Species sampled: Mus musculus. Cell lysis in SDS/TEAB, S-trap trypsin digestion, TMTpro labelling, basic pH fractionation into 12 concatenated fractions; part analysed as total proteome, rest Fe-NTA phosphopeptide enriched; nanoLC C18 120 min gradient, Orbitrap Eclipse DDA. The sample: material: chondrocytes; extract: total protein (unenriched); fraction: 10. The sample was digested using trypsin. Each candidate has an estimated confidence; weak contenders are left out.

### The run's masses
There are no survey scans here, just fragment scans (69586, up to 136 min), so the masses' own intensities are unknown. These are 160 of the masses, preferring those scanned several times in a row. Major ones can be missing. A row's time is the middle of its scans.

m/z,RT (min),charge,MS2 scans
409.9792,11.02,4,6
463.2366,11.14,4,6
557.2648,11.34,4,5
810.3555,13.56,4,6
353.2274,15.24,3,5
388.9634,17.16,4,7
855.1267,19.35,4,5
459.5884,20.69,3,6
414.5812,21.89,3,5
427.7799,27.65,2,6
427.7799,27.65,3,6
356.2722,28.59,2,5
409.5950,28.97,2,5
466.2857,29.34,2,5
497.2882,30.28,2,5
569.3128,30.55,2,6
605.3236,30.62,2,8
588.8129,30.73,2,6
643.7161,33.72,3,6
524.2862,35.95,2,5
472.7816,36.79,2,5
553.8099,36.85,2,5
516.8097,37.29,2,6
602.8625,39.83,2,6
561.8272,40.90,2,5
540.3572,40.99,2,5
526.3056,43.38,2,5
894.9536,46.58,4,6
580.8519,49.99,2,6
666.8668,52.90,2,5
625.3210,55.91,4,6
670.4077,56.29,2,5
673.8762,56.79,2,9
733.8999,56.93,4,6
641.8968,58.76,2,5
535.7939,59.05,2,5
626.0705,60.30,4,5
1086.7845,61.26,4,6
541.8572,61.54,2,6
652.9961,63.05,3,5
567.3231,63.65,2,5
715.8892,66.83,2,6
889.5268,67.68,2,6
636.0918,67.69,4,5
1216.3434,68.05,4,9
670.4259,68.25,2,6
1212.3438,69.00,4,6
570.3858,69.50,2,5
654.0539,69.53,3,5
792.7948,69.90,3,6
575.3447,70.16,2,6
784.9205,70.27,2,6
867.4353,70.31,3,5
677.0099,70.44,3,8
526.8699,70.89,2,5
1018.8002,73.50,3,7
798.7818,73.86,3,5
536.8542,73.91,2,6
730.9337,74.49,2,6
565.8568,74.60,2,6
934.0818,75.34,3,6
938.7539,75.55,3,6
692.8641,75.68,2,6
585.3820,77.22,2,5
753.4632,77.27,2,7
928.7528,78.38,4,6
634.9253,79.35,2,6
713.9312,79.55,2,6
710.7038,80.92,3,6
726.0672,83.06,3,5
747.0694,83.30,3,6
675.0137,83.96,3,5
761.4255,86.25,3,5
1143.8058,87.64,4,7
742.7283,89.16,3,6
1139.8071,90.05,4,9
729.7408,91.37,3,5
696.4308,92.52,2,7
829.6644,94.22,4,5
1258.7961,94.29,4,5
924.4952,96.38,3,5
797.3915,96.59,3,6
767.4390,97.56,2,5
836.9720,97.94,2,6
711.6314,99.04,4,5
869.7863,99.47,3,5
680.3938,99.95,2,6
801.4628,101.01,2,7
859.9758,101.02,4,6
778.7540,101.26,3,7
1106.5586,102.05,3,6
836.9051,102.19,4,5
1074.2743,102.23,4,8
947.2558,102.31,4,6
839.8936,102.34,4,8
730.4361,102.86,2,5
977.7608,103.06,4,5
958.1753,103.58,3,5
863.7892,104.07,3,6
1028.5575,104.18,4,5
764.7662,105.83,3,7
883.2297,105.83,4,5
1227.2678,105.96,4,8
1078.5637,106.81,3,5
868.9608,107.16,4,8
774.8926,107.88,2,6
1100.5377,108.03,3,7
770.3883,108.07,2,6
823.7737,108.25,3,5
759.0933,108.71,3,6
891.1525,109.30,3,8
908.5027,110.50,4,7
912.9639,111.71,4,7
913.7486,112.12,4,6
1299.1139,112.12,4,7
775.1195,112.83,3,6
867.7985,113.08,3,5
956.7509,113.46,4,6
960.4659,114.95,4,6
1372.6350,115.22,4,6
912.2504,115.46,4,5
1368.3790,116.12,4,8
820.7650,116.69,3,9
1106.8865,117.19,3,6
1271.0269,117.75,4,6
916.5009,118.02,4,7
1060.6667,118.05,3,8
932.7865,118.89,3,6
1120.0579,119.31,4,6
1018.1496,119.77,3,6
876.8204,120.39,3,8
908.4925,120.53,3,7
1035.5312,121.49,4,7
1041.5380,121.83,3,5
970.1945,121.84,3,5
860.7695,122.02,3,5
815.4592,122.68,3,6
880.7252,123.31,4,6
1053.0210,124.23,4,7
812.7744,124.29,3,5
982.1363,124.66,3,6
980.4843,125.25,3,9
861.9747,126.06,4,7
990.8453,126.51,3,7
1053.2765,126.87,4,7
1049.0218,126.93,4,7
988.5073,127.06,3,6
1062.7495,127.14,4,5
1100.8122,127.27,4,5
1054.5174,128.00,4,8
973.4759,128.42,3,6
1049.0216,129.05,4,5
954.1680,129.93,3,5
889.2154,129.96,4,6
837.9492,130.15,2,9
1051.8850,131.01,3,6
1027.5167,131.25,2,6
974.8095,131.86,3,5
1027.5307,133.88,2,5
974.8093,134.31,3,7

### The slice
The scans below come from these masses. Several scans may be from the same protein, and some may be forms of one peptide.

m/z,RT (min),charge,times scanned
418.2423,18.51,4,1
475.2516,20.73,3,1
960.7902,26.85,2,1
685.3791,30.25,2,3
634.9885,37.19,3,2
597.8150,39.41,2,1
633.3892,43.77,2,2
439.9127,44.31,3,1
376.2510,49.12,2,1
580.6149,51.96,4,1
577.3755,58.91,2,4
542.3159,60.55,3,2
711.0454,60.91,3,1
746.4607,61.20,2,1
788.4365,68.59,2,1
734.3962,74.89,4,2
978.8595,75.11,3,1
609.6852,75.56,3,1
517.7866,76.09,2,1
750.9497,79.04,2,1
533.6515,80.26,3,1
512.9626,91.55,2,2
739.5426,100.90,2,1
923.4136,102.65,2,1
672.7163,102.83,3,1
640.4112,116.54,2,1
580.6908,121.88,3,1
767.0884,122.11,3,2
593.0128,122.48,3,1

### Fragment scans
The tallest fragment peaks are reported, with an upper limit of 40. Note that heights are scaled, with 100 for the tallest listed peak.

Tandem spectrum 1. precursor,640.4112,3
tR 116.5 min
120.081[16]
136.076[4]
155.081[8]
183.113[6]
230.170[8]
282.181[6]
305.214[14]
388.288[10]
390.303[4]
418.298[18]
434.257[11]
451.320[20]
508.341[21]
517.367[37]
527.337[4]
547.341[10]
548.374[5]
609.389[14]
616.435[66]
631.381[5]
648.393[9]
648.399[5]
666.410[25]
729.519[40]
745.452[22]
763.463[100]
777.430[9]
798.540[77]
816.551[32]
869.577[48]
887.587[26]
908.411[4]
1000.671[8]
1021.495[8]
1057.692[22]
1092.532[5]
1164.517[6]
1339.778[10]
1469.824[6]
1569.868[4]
Ions assigned:
y1: 451.320
y2: 508.341
y3: 609.389
y4: 666.410
y5: 763.463
b1: 418.298
b2: 517.367
b3: 616.435
b4: 729.519
b5: 816.551
b6: 887.587
b7: 1000.671
b8: 1057.692
y4-H2O: 648.399
y5-H2O: 745.452
b5-H2O: 798.540
b6-H2O: 869.577
a1: 390.303
int PG: 155.081
whole tag: 305.214
Peptide matches:
  (+304.21)-LVVLSALGVPGTGK(+304.21) | high

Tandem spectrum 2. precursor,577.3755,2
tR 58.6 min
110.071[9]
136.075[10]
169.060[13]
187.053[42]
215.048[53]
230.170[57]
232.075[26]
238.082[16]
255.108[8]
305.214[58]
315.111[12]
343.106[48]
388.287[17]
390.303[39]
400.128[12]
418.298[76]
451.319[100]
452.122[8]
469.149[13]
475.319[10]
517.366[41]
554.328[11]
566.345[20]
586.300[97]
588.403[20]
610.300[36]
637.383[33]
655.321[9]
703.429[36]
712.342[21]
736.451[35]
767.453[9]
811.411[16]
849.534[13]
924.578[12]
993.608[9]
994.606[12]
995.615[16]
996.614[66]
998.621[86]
Ions assigned: nothing assigned
Peptide matches: no reliable match

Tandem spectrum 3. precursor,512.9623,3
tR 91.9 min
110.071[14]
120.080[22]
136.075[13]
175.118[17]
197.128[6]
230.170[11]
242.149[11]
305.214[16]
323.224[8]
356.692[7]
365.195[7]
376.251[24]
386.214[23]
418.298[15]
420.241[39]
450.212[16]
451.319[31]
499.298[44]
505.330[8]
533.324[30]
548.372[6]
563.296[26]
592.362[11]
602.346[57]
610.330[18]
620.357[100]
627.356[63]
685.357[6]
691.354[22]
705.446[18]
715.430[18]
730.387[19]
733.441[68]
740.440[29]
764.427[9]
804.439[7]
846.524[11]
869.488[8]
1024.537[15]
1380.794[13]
Ions assigned:
y1: 175.118
y3: 450.212
y4: 563.296
y5: 691.354
y6: 804.439
b1: 420.241
b2: 533.324
b3: 620.357
b4: 733.441
b5: 846.524
y3-CH4SO: 386.214
y4-CH4SO: 499.298
y5-CH4SO: 627.356
y6-CH4SO: 740.440
b3-H2O: 602.346
b4-H2O: 715.430
a2: 505.330
a3: 592.362
a4: 705.446
int LQ: 242.149
whole tag: 305.214
Peptide matches:
  (+304.21)-DLSLLQIQM(+15.99)R | high

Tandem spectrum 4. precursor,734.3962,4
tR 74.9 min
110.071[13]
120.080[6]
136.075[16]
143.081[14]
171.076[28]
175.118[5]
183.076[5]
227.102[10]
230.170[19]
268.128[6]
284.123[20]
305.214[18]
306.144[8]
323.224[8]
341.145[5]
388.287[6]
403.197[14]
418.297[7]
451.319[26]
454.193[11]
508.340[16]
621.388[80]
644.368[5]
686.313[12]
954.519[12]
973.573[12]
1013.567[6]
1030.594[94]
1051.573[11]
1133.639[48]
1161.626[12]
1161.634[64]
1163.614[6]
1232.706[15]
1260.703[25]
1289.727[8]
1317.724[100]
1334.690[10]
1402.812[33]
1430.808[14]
Ions assigned:
y1: 451.319
y2: 508.340
y3: 621.388
y6: 954.519
y7: 1051.573
y10: 1334.690
b7: 973.573
b8: 1030.594
b9: 1161.634
b10: 1260.703
b11: 1317.724
b12: 1430.808
b3-NH3: 644.368
b8-NH3: 1013.567
a9: 1133.639
a10: 1232.706
a11: 1289.727
a12: 1402.812
int AA: 143.081
int P(+15.99)G: 171.076
int P(+15.99)P(+15.99): 227.102
int P(+15.99)GP: 268.128
int P(+15.99)GP(+15.99): 284.123
int GP(+15.99)P(+15.99)G: 341.145
int P(+15.99)GP(+15.99)P(+15.99)G: 454.193
imm(Y): 136.075
whole tag: 305.214
Peptide matches:
  (+304.21)-REALGAAGMVGLP(+15.99)GP(+15.99)P(+15.99)GPP(+15.99)GYP(+15.99)GK(+304.21) | medium

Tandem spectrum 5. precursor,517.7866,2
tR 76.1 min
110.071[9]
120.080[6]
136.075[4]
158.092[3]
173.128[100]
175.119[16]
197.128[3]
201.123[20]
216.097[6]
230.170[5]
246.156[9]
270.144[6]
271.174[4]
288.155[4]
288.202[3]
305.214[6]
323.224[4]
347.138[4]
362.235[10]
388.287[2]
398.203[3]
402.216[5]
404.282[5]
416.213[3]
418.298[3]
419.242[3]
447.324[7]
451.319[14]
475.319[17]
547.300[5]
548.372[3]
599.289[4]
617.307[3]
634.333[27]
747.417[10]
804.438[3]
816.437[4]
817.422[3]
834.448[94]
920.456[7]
Ions assigned:
y1: 175.119
y2: 288.202
y3: 419.242
y4: 547.300
y5: 634.333
y6: 747.417
y7: 834.448
b2: 201.123
b3: 288.155
y1-NH3: 158.092
y2-NH3: 271.174
y3-NH3: 402.216
y5-NH3: 617.307
y7-H2O: 816.437
y7-NH3: 817.422
b3-H2O: 270.144
a2: 173.128
int SQ: 216.097
int SQM: 347.138
int SLSQ: 416.213
Peptide matches:
  TVSLSQMLR | high

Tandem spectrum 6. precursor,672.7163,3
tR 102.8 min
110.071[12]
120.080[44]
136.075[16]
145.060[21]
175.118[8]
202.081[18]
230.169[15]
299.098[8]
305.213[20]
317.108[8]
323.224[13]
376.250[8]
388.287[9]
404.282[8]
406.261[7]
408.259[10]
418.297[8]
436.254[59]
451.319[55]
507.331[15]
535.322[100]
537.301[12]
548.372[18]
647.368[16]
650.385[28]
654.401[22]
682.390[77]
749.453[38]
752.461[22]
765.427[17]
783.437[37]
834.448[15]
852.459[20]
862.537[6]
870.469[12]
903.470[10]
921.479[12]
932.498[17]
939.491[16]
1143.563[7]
Ions assigned:
y1: 451.319
y4: 752.461
b1: 406.261
b2: 537.301
b3: 650.385
b4: 749.453
b5: 862.537
imm(F): 120.080
whole tag: 305.213
Peptide matches:
  (+304.21)-TMIVLAESDPGFK(+304.21) | high

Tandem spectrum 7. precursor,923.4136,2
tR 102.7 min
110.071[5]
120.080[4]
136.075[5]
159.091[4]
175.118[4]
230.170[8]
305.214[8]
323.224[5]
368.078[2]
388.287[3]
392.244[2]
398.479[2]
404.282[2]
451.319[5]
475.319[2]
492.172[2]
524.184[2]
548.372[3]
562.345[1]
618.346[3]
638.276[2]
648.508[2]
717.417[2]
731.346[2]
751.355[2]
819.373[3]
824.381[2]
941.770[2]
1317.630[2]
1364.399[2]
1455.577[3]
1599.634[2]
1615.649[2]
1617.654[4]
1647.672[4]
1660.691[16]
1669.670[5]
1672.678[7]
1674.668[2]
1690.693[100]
Ions assigned: nothing assigned
Peptide matches: unknown

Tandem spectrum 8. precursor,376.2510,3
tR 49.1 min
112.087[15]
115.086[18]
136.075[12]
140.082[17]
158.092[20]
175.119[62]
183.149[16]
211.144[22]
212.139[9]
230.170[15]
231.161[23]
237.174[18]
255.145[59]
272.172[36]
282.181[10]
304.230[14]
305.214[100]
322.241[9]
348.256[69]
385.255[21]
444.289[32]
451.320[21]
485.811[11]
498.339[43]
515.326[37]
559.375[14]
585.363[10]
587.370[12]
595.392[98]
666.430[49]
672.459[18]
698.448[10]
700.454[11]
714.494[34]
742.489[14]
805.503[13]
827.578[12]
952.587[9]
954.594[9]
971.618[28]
Ions assigned:
y1: 175.119
y2: 272.172
y3: 385.255
y4: 498.339
y5: 595.392
y6: 666.430
b1^2: 231.161
b4: 742.489
y1-NH3: 158.092
y2-NH3: 255.145
b2-NH3: 515.326
a4: 714.494
int PL-CO: 183.149
int PL: 211.144
int APL: 282.181
imm(R-NH3): 112.087
whole tag: 305.214
Peptide matches:
  (+304.21)-RAPLLPR | low
  (+304.21)-RAPILPR | low
The I/L forms fit the peaks equally well.

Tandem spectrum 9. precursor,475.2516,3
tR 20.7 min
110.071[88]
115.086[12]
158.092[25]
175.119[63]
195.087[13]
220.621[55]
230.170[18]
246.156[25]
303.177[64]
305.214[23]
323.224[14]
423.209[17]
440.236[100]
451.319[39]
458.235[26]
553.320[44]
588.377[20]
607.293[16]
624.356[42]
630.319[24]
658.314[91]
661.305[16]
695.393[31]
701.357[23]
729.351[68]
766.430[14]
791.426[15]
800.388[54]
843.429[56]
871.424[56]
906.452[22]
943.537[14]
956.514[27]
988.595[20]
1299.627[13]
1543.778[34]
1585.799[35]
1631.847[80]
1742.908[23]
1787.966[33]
Ions assigned:
y1: 175.119
y2: 246.156
y3: 303.177
y4: 440.236
y4^2: 220.621
y5: 553.320
y6: 624.356
y7: 695.393
y8: 766.430
b4: 458.235
b6: 658.314
b7: 729.351
b8: 800.388
b9: 871.424
y1-NH3: 158.092
y4-NH3: 423.209
a6: 630.319
a7: 701.357
a9: 843.429
int HG: 195.087
imm(H): 110.071
Peptide matches:
  TRAEAEAAAIHGAR | high

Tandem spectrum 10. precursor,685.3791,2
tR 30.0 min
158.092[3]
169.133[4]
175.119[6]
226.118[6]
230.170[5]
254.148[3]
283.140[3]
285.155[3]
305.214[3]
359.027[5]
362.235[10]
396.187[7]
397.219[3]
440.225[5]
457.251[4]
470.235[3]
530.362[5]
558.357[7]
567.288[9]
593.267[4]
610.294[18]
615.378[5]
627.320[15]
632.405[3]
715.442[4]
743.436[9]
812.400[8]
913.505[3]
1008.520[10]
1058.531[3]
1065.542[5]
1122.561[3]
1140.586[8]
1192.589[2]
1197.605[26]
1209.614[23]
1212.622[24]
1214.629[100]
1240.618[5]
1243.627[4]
Ions assigned:
y1: 175.119
y4: 457.251
y6: 627.320
y8: 812.400
y10: 1008.520
b1: 362.235
b3: 558.357
b4: 615.378
b5: 743.436
b7: 913.505
y1-NH3: 158.092
y4-NH3: 440.225
y6-NH3: 610.294
a3: 530.362
a5: 715.442
int PVG: 254.148
int GPQ: 283.140
int VGQ: 285.155
int QP(+15.99)GP: 396.187
whole tag: 305.214
Peptide matches:
  (+304.21)-GPVGQP(+15.99)GPQGR | medium

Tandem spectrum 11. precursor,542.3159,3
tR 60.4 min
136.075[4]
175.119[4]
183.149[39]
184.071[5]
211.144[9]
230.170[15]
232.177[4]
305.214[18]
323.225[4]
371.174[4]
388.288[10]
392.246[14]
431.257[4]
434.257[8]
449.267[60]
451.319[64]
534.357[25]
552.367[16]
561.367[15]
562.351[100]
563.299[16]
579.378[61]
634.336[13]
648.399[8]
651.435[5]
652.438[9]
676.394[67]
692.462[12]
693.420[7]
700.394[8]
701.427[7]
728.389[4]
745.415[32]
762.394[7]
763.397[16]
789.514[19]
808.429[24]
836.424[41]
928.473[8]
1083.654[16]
Ions assigned:
y1: 451.319
y2: 579.378
y3: 692.462
y4: 789.514
b1: 392.246
b2: 449.267
b3: 562.351
b4: 676.394
b5: 836.424
y2-H2O: 561.367
b2-H2O: 431.257
a3: 534.357
a4: 648.399
a5: 808.429
int PI-CO: 183.149
int PI: 211.144
int C(+57.02)PI: 371.174
whole tag: 305.214
Peptide matches:
  (+304.21)-SGINC(+57.02)PIQK(+304.21) | high

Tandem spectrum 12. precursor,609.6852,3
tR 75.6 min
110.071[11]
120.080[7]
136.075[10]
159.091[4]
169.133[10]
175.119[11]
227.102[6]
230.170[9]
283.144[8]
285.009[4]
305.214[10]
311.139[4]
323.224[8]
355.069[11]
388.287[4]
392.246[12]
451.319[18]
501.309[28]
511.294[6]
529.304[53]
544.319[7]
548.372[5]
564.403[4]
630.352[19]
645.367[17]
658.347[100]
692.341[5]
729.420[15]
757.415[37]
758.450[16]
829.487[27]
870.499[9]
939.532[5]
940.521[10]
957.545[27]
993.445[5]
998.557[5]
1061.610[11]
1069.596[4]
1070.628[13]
Ions assigned:
y1: 175.119
y5: 544.319
y6: 645.367
y7: 758.450
y8: 829.487
y9: 957.545
y10: 1070.628
b1: 392.246
b2: 529.304
b3: 658.347
b4: 757.415
b5: 870.499
b6: 998.557
b7: 1069.596
y9-H2O: 939.532
y9-NH3: 940.521
b2-H2O: 511.294
a2: 501.309
a3: 630.352
a4: 729.420
imm(H): 110.071
whole tag: 305.214
Peptide matches:
  (+304.21)-SHEVIQALTAQGIR | high

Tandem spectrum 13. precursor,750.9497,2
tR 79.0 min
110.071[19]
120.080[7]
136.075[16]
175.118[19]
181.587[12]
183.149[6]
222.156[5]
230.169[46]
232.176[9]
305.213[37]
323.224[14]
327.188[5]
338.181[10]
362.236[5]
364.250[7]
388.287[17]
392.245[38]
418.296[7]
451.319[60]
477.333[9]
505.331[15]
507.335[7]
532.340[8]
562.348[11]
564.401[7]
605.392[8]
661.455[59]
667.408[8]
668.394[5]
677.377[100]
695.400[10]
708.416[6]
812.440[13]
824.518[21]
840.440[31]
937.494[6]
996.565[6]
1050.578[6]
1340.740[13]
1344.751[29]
Ions assigned:
y1: 451.319
y2: 564.401
y3: 661.455
y4: 824.518
y6: 996.565
b1: 392.245
b2: 505.331
b3: 562.348
b4: 677.377
b5: 840.440
b6: 937.494
b7: 1050.578
a1: 364.250
a2: 477.333
a5: 812.440
imm(Y): 136.075
whole tag: 305.213
Peptide matches:
  (+304.21)-SLGDYPLK(+304.21) | high

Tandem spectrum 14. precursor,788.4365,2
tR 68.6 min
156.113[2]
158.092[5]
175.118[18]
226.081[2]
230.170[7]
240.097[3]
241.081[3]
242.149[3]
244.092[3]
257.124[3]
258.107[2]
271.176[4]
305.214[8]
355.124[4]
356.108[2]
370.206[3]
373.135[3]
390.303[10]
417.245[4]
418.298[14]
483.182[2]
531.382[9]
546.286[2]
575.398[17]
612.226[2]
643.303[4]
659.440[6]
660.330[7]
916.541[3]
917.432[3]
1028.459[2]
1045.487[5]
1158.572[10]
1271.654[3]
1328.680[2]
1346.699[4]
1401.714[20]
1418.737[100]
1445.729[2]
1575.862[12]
Ions assigned:
y1: 175.118
y3: 417.245
y4: 546.286
y5: 660.330
y7: 917.432
y8: 1045.487
y9: 1158.572
b1: 418.298
b2: 531.382
b3: 659.440
b5: 916.541
y1-NH3: 158.092
y2-NH3: 271.176
y5-NH3: 643.303
y8-NH3: 1028.459
a1: 390.303
precursor: 1575.862
int ENE-H2O: 355.124
int LQQ: 370.206
int ENE: 373.135
whole tag: 305.214
Peptide matches:
  (+304.21)-LLQQENEELR | high

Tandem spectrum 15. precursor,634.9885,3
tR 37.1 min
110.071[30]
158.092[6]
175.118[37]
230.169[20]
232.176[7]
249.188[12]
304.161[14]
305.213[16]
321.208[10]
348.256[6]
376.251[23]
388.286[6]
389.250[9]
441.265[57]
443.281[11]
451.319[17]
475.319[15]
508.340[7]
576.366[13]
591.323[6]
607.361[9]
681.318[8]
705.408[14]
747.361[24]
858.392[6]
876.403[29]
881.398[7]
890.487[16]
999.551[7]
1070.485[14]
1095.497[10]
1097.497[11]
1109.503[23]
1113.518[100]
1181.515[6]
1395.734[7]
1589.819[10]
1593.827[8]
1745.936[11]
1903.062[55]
Ions assigned:
y1: 175.118
y2: 304.161
y6: 747.361
y7: 876.403
y9: 1070.485
b1: 376.251
b2: 475.319
b3: 576.366
b4: 705.408
b6: 890.487
y1-NH3: 158.092
y7-H2O: 858.392
y10-NH3: 1181.515
a1: 348.256
imm(H): 110.071
whole tag: 305.213
Peptide matches:
  (+304.21)-AVTEQGHELSNEER | high

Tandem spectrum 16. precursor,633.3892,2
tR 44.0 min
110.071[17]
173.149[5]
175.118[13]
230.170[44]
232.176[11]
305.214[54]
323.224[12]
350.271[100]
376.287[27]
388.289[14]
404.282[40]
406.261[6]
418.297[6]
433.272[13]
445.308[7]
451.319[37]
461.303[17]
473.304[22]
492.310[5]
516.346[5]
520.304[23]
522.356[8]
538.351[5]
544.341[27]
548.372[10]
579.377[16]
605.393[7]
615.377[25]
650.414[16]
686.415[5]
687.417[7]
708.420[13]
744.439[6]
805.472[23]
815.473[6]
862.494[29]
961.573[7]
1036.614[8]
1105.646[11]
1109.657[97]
Ions assigned:
y1: 451.319
y2: 538.351
y4: 708.420
y5: 805.472
y6: 862.494
b1: 404.282
b2: 461.303
a1: 376.287
whole tag: 305.214
Peptide matches:
  (+304.21)-VGPP(+15.99)GSK(+304.21) | medium

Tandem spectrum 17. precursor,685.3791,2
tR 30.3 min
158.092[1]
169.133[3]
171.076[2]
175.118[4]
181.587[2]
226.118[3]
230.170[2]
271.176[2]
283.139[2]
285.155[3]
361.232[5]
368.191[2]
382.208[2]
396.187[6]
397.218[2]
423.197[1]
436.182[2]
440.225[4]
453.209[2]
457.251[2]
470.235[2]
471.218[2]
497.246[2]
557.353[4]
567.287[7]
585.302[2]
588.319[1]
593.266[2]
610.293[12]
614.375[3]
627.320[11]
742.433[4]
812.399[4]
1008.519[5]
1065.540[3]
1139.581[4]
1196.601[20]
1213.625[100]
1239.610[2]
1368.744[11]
Ions assigned:
y1: 175.118
y4: 457.251
y6: 627.320
y8: 812.399
y10: 1008.519
y1-NH3: 158.092
y4-NH3: 440.225
y5-NH3: 497.246
y6-NH3: 610.293
Peptide matches:
  (+304.21)-GPVGQP(+15.99)GPQGR | medium

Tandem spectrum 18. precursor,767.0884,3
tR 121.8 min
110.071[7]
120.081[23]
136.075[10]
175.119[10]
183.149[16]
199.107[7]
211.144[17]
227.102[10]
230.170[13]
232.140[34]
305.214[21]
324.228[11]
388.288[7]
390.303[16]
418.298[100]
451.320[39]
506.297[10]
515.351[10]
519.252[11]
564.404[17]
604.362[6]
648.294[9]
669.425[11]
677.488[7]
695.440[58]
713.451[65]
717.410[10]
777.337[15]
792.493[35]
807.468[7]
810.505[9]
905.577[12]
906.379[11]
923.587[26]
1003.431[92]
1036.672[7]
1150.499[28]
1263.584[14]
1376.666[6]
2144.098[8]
Ions assigned:
y1: 175.119
y2: 232.140
y5: 519.252
y6: 648.294
y7: 777.337
y8: 906.379
y9: 1003.431
y10: 1150.499
y11: 1263.584
y12: 1376.666
b1: 418.298
b2: 515.351
b4: 713.451
b5: 810.505
b6: 923.587
b7: 1036.672
b4-H2O: 695.440
b5-H2O: 792.493
b6-H2O: 905.577
a1: 390.303
int PL-CO: 183.149
int PT: 199.107
int PL: 211.144
int PE: 227.102
int PLL: 324.228
int PPTPL: 506.297
imm(F): 120.081
whole tag: 305.214
Peptide matches:
  (+304.21)-LPPTPLLLFPEEEATN(+0.98)GR | fairly high

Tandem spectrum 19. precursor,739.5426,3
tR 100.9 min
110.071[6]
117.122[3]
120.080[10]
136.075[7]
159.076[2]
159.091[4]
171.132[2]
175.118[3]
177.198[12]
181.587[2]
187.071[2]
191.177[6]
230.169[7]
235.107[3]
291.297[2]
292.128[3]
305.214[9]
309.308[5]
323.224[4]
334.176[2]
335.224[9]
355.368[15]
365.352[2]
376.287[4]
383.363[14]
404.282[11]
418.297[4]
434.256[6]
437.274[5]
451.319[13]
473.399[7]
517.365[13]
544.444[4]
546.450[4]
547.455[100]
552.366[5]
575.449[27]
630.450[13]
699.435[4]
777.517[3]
Ions assigned: nothing assigned
Peptide matches: unknown

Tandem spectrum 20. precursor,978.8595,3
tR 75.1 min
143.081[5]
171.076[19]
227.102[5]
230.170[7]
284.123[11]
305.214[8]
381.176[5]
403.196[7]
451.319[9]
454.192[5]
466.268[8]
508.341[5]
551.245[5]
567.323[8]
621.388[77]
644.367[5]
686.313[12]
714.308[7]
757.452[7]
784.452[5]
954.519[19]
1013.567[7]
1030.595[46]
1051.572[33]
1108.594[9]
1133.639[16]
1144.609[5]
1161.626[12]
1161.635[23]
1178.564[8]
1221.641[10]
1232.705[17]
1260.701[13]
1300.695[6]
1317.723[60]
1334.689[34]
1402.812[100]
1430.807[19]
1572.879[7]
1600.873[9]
Ions assigned:
y1: 451.319
y2: 508.341
y3: 621.388
y4: 784.452
y6: 954.519
y7: 1051.572
y8: 1108.594
y9: 1221.641
y10: 1334.689
b8: 1030.595
b9: 1161.635
b10: 1260.701
b11: 1317.723
b12: 1430.807
b14: 1600.873
b3-NH3: 644.367
b4-NH3: 757.452
b8-NH3: 1013.567
b9-NH3: 1144.609
b11-NH3: 1300.695
a9: 1133.639
a10: 1232.705
a12: 1402.812
a14: 1572.879
int AA: 143.081
int P(+15.99)G: 171.076
int P(+15.99)P(+15.99): 227.102
int P(+15.99)GP(+15.99): 284.123
int P(+15.99)P(+15.99)GP: 381.176
int P(+15.99)GP(+15.99)P(+15.99)G: 454.192
int P(+15.99)GP(+15.99)P(+15.99)GP: 551.245
whole tag: 305.214
Peptide matches:
  (+304.21)-REALGAAGMVGLP(+15.99)GP(+15.99)P(+15.99)GPP(+15.99)GYP(+15.99)GK(+304.21) | medium

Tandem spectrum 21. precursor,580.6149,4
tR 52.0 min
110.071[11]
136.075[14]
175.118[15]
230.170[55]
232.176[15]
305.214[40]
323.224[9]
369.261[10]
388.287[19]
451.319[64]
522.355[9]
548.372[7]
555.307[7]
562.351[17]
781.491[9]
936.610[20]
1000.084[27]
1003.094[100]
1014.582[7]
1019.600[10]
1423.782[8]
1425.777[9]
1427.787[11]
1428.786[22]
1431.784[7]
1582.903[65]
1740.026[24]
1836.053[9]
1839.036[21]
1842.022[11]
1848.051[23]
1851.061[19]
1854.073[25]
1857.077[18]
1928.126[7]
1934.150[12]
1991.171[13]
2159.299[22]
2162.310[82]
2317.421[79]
Ions assigned:
y1: 451.319
y8: 1582.903
b1^2: 369.261
b3: 936.610
y4-H2O^2: 562.351
whole tag: 305.214
Peptide matches:
  (+304.21)-K(+304.21)AQIEEEK(+304.21)K(+304.21) | fairly high

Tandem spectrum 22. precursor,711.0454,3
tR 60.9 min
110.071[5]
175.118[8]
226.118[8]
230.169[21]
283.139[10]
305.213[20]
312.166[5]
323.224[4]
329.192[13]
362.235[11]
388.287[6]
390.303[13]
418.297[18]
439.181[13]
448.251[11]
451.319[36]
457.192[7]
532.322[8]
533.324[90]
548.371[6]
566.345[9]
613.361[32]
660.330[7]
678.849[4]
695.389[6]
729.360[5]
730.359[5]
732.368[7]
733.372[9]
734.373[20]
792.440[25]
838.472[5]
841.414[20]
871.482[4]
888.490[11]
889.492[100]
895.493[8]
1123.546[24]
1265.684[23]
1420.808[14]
Ions assigned:
y1: 175.118
y3: 329.192
y9: 841.414
y12: 1123.546
b1: 362.235
b4: 613.361
b6: 838.472
b7: 895.493
y3-NH3: 312.166
whole tag: 305.213
Peptide matches:
  (+304.21)-GPPGPQGLPGQPGTAGEPGR | fairly high

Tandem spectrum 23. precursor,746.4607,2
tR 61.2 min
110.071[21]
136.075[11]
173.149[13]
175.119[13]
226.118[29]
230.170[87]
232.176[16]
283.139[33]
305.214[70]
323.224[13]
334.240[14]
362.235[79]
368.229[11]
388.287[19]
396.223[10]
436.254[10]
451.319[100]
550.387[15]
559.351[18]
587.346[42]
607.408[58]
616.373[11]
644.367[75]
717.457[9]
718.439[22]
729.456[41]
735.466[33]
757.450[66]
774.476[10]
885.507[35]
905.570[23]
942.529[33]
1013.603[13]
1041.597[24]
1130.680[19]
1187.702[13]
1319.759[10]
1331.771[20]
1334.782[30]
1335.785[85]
Ions assigned:
y1: 451.319
y2: 550.387
y3: 607.408
y4: 735.466
y6: 905.570
y8: 1130.680
b1: 362.235
b3: 587.346
b4: 644.367
b5: 757.450
b6: 885.507
b7: 942.529
b8: 1041.597
y4-H2O: 717.457
y4-NH3: 718.439
a1: 334.240
a3: 559.351
a4: 616.373
a5: 729.456
a8: 1013.603
int PQ: 226.118
int PQG: 283.139
int PQGL: 396.223
whole tag: 305.214
Peptide matches:
  (+304.21)-GPQGLQGVK(+304.21) | high

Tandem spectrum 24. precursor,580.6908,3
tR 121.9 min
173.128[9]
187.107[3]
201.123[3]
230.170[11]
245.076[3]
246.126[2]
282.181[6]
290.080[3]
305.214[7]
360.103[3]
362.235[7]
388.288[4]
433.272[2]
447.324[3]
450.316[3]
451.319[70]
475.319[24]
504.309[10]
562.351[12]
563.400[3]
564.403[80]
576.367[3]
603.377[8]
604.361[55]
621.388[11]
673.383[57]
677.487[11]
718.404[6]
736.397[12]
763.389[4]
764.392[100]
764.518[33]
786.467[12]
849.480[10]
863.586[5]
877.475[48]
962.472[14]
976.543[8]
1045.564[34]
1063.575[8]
Ions assigned:
y1: 451.319
y2: 564.403
y3: 677.487
y4: 764.518
y5: 863.586
b1: 362.235
b2: 475.319
b3: 604.361
b4: 764.392
b5: 877.475
b6: 976.543
b7: 1063.575
b7-H2O: 1045.564
a2: 447.324
a3: 576.367
a4: 736.397
a5: 849.480
int SI-CO: 173.128
int VS: 187.107
int SI: 201.123
int EC(+57.02): 290.080
whole tag: 305.214
Peptide matches:
  (+304.21)-GLEC(+57.02)LVSILK(+304.21) | high

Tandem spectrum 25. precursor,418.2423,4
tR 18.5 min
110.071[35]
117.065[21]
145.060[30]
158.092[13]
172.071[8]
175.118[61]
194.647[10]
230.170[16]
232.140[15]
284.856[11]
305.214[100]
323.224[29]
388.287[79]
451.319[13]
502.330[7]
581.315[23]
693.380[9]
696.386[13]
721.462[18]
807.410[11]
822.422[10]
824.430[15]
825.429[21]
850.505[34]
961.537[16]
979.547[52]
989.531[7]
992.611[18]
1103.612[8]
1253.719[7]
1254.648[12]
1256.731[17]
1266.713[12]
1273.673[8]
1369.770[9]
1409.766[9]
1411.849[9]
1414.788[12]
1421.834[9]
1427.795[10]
Ions assigned:
y1: 175.118
y3: 721.462
y4: 850.505
y5: 979.547
y6: 1411.849
b2: 145.060
y1-NH3: 158.092
y5-H2O: 961.537
a2: 117.065
whole tag: 305.214
Peptide matches:
  SGNK(+304.21)EENK(+304.21)R | high

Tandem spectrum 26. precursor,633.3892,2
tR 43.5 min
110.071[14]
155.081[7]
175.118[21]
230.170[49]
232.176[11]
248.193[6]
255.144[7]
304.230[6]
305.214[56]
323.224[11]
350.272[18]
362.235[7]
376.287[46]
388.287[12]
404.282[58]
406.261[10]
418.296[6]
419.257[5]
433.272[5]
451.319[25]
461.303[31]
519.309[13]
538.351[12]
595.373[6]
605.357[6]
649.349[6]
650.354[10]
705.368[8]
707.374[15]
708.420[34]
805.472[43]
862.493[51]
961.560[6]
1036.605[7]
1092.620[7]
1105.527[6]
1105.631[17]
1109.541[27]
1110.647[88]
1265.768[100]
Ions assigned:
y1: 451.319
y2: 538.351
y3: 595.373
y4: 708.420
y5: 805.472
y6: 862.493
b1: 404.282
b2: 461.303
a1: 376.287
precursor: 1265.768
whole tag: 305.214
Peptide matches:
  (+304.21)-VGPP(+15.99)GSK(+304.21) | medium

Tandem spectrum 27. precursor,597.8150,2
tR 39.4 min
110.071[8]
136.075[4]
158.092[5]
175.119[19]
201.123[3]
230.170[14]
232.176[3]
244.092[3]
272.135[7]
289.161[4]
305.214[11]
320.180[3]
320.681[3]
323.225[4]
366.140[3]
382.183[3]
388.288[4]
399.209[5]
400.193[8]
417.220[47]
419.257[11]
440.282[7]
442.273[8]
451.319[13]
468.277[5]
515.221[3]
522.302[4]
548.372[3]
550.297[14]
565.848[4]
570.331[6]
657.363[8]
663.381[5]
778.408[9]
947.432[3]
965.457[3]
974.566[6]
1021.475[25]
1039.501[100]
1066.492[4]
Ions assigned:
y1: 175.119
y2: 289.161
y3: 417.220
b1: 419.257
b2: 550.297
b3: 663.381
b4: 778.408
y1-NH3: 158.092
y2-NH3: 272.135
y3-H2O: 399.209
y3-NH3: 400.193
y4-NH3: 515.221
a2: 522.302
whole tag: 305.214
Peptide matches:
  (+304.21)-NMIDQNR | high

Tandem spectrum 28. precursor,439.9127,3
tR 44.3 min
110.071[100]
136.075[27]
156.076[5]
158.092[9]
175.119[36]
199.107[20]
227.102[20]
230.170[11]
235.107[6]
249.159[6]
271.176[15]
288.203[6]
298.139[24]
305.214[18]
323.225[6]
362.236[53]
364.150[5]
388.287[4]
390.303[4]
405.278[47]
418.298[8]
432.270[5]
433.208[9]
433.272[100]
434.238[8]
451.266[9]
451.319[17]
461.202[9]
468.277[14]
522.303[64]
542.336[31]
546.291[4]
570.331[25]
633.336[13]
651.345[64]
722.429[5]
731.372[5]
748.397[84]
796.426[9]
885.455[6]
Ions assigned:
y1: 175.119
y2: 288.203
y3: 451.266
y4: 522.303
y5: 651.345
y6: 748.397
y7: 885.455
b1: 362.236
b2: 433.272
b3: 570.331
b5: 796.426
b6^2: 434.238
y1-NH3: 158.092
y2-NH3: 271.176
y5-H2O: 633.336
y6-NH3: 731.372
a2: 405.278
a3: 542.336
int PE-CO: 199.107
int PE: 227.102
int AY: 235.107
int PEA: 298.139
int EAY: 364.150
int PEAY: 461.202
imm(H): 110.071
imm(Y): 136.075
whole tag: 305.214
Peptide matches:
  (+304.21)-GAHPEAYLR | high

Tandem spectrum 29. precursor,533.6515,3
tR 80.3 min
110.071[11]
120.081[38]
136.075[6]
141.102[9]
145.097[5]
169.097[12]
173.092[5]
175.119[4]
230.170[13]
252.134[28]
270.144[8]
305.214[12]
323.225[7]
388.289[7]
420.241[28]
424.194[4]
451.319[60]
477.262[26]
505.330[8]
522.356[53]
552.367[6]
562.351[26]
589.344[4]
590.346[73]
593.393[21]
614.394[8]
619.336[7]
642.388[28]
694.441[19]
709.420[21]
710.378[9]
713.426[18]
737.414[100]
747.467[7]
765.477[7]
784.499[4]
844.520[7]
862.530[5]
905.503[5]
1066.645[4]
Ions assigned:
y1: 451.319
y2: 522.356
y3: 593.393
y4: 694.441
y5: 765.477
y6: 862.530
b1: 420.241
b2: 477.262
b3: 590.346
b4: 737.414
b6: 905.503
y2-NH3: 505.330
y5-H2O: 747.467
y6-H2O: 844.520
a3: 562.351
a4: 709.420
int PA-CO: 141.102
int AT-CO: 145.097
int PA: 169.097
int AT: 173.092
int PAT-H2O: 252.134
int PAT: 270.144
imm(F): 120.081
whole tag: 305.214
Peptide matches:
  (+304.21)-N(+0.98)GIFPATAAK(+304.21) | high

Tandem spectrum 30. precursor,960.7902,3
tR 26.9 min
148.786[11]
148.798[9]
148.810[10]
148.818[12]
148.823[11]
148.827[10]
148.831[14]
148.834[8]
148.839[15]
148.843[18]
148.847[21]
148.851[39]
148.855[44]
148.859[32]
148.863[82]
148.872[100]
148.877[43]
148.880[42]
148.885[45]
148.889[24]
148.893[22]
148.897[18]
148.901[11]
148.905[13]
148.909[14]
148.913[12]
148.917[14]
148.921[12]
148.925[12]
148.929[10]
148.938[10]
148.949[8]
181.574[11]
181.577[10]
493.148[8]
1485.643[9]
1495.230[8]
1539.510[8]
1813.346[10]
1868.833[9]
Ions assigned: nothing assigned
Peptide matches: unknown

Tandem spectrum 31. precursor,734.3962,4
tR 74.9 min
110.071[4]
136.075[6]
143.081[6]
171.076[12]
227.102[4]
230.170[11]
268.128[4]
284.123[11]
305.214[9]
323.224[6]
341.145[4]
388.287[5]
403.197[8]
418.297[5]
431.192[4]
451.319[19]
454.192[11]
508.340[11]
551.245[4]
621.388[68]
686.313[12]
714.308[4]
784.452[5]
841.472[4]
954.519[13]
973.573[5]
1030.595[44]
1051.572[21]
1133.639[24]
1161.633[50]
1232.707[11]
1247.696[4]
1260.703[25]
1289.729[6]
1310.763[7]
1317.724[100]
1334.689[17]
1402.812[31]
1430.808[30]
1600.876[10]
Ions assigned:
y1: 451.319
y2: 508.340
y3: 621.388
y4: 784.452
y5: 841.472
y6: 954.519
y7: 1051.572
y10: 1334.689
b7: 973.573
b8: 1030.595
b9: 1161.633
b10: 1260.703
b11: 1317.724
b12: 1430.808
b14: 1600.876
a9: 1133.639
a10: 1232.707
a11: 1289.729
a12: 1402.812
int AA: 143.081
int P(+15.99)G: 171.076
int P(+15.99)P(+15.99): 227.102
int P(+15.99)GP: 268.128
int P(+15.99)GP(+15.99): 284.123
int GP(+15.99)P(+15.99)G: 341.145
int PP(+15.99)GY: 431.192
int P(+15.99)GP(+15.99)P(+15.99)G: 454.192
int P(+15.99)GP(+15.99)P(+15.99)GP: 551.245
imm(Y): 136.075
whole tag: 305.214
Peptide matches:
  (+304.21)-REALGAAGMVGLP(+15.99)GP(+15.99)P(+15.99)GPP(+15.99)GYP(+15.99)GK(+304.21) | medium

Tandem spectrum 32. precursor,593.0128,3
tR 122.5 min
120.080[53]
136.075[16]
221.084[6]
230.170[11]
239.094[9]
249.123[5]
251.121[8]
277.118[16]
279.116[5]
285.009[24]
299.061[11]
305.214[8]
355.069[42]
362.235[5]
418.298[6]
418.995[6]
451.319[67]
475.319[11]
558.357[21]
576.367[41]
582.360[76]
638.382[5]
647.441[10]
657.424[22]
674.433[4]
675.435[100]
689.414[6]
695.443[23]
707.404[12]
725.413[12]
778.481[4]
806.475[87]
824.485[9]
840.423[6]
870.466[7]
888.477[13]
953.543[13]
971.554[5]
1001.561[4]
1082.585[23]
Ions assigned:
y1: 451.319
y2: 582.360
y3: 695.443
y4: 824.485
y5: 971.554
b1: 362.235
b2: 475.319
b3: 576.367
b4: 675.435
b5: 806.475
b6: 953.543
b7: 1082.585
b3-H2O: 558.357
b4-H2O: 657.424
a4: 647.441
a5: 778.481
int FE-CO: 249.123
int MF-CO: 251.121
int FE: 277.118
int MF: 279.116
imm(F): 120.080
whole tag: 305.214
Peptide matches:
  (+304.21)-GLTVMFEIMK(+304.21) | high

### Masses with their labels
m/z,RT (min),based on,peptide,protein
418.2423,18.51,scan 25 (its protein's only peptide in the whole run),SGNK(+304.21)EENK(+304.21)R,Map2k7 (rests on one peptide)
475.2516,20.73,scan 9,TRAEAEAAAIHGAR,Rbm26
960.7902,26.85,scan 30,not assigned,-
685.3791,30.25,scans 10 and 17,(+304.21)-GPVGQP(+15.99)GPQGR (uncertain),"Col9a2, if the peptide is right"
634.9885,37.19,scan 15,(+304.21)-AVTEQGHELSNEER,Ywhab
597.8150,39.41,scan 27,(+304.21)-NMIDQNR,Myl12a (or a close relative)
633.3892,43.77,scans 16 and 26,(+304.21)-VGPP(+15.99)GSK(+304.21) (uncertain),"Col9a2, if the peptide is right"
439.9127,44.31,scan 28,(+304.21)-GAHPEAYLR,Amdhd2
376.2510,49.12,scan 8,(+304.21)-RAPLLPR (I or L uncertain),Arl6ip6 (or a close relative)
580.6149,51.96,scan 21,(+304.21)-K(+304.21)AQIEEEK(+304.21)K(+304.21),Naa15
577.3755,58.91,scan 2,not assigned,-
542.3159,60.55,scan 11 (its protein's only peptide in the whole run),(+304.21)-SGINC(+57.02)PIQK(+304.21),Npc2 (rests on one peptide)
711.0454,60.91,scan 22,(+304.21)-GPPGPQGLPGQPGTAGEPGR,Col3a1
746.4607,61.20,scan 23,(+304.21)-GPQGLQGVK(+304.21),Col9a2
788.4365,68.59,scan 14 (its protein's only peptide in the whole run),(+304.21)-LLQQENEELR,Tjap1 (rests on one peptide)
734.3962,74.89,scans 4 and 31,(+304.21)-REALGAAGMVGLP(+15.99)GP(+15.99)P(+15.99)GPP(+15.99)GYP(+15.99)GK(+304.21) (uncertain),"Col9a2, if the peptide is right"
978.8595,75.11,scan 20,(+304.21)-REALGAAGMVGLP(+15.99)GP(+15.99)P(+15.99)GPP(+15.99)GYP(+15.99)GK(+304.21) (uncertain),"Col9a2, if the peptide is right"
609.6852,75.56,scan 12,(+304.21)-SHEVIQALTAQGIR,Amdhd2
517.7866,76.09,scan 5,TVSLSQMLR,Fam114a1
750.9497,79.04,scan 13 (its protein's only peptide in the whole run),(+304.21)-SLGDYPLK(+304.21),Ppm1l (rests on one peptide)
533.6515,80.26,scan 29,(+304.21)-N(+0.98)GIFPATAAK(+304.21),Arl6ip6
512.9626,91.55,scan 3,(+304.21)-DLSLLQIQM(+15.99)R,Naa15 (or a close relative)
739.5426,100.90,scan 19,not assigned,-
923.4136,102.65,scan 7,not assigned,-
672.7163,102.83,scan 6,(+304.21)-TMIVLAESDPGFK(+304.21),Fam114a1
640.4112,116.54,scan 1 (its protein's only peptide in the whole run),(+304.21)-LVVLSALGVPGTGK(+304.21),Urgcp (rests on one peptide)
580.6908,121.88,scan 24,(+304.21)-GLEC(+57.02)LVSILK(+304.21),Arfgef2 (or a close relative)
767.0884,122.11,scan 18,(+304.21)-LPPTPLLLFPEEEATN(+0.98)GR,Aup1
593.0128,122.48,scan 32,(+304.21)-GLTVMFEIMK(+304.21),Arfgef2 (or a close relative)

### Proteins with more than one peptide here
- Scans 3 and 21: 2 peptides of N-alpha-acetyltransferase 15, NatA auxiliary subunit (Naa15, Q80UM3). These scans cover residues 119-128 and 605-613 of its 865 residues. 1 of the peptides could also come from a close relative.
- Scans 5 and 6: 2 peptides of Protein Noxp20 (Fam114a1, Q9D281). These scans cover residues 239-251 and 260-268 of its 569 residues.
- Scans 8 and 29: 2 peptides of ADP-ribosylation factor-like protein 6-interacting protein 6 (Arl6ip6, Q8BH07). These scans cover residues 69-75 and 88-97 of its 226 residues. 1 of the peptides could also come from a close relative.
- Scans 12 and 28: 2 peptides of N-acetylglucosamine-6-phosphate deacetylase (Amdhd2, Q8JZV7). These scans cover residues 153-161 and 193-206 of its 409 residues.
- Scans 24 and 32: 2 peptides of Brefeldin A-inhibited guanine nucleotide-exchange protein 2 (Arfgef2, A2A5R2). These scans cover residues 570-579 and 1358-1367 of its 1792 residues. Each could also come from a close relative.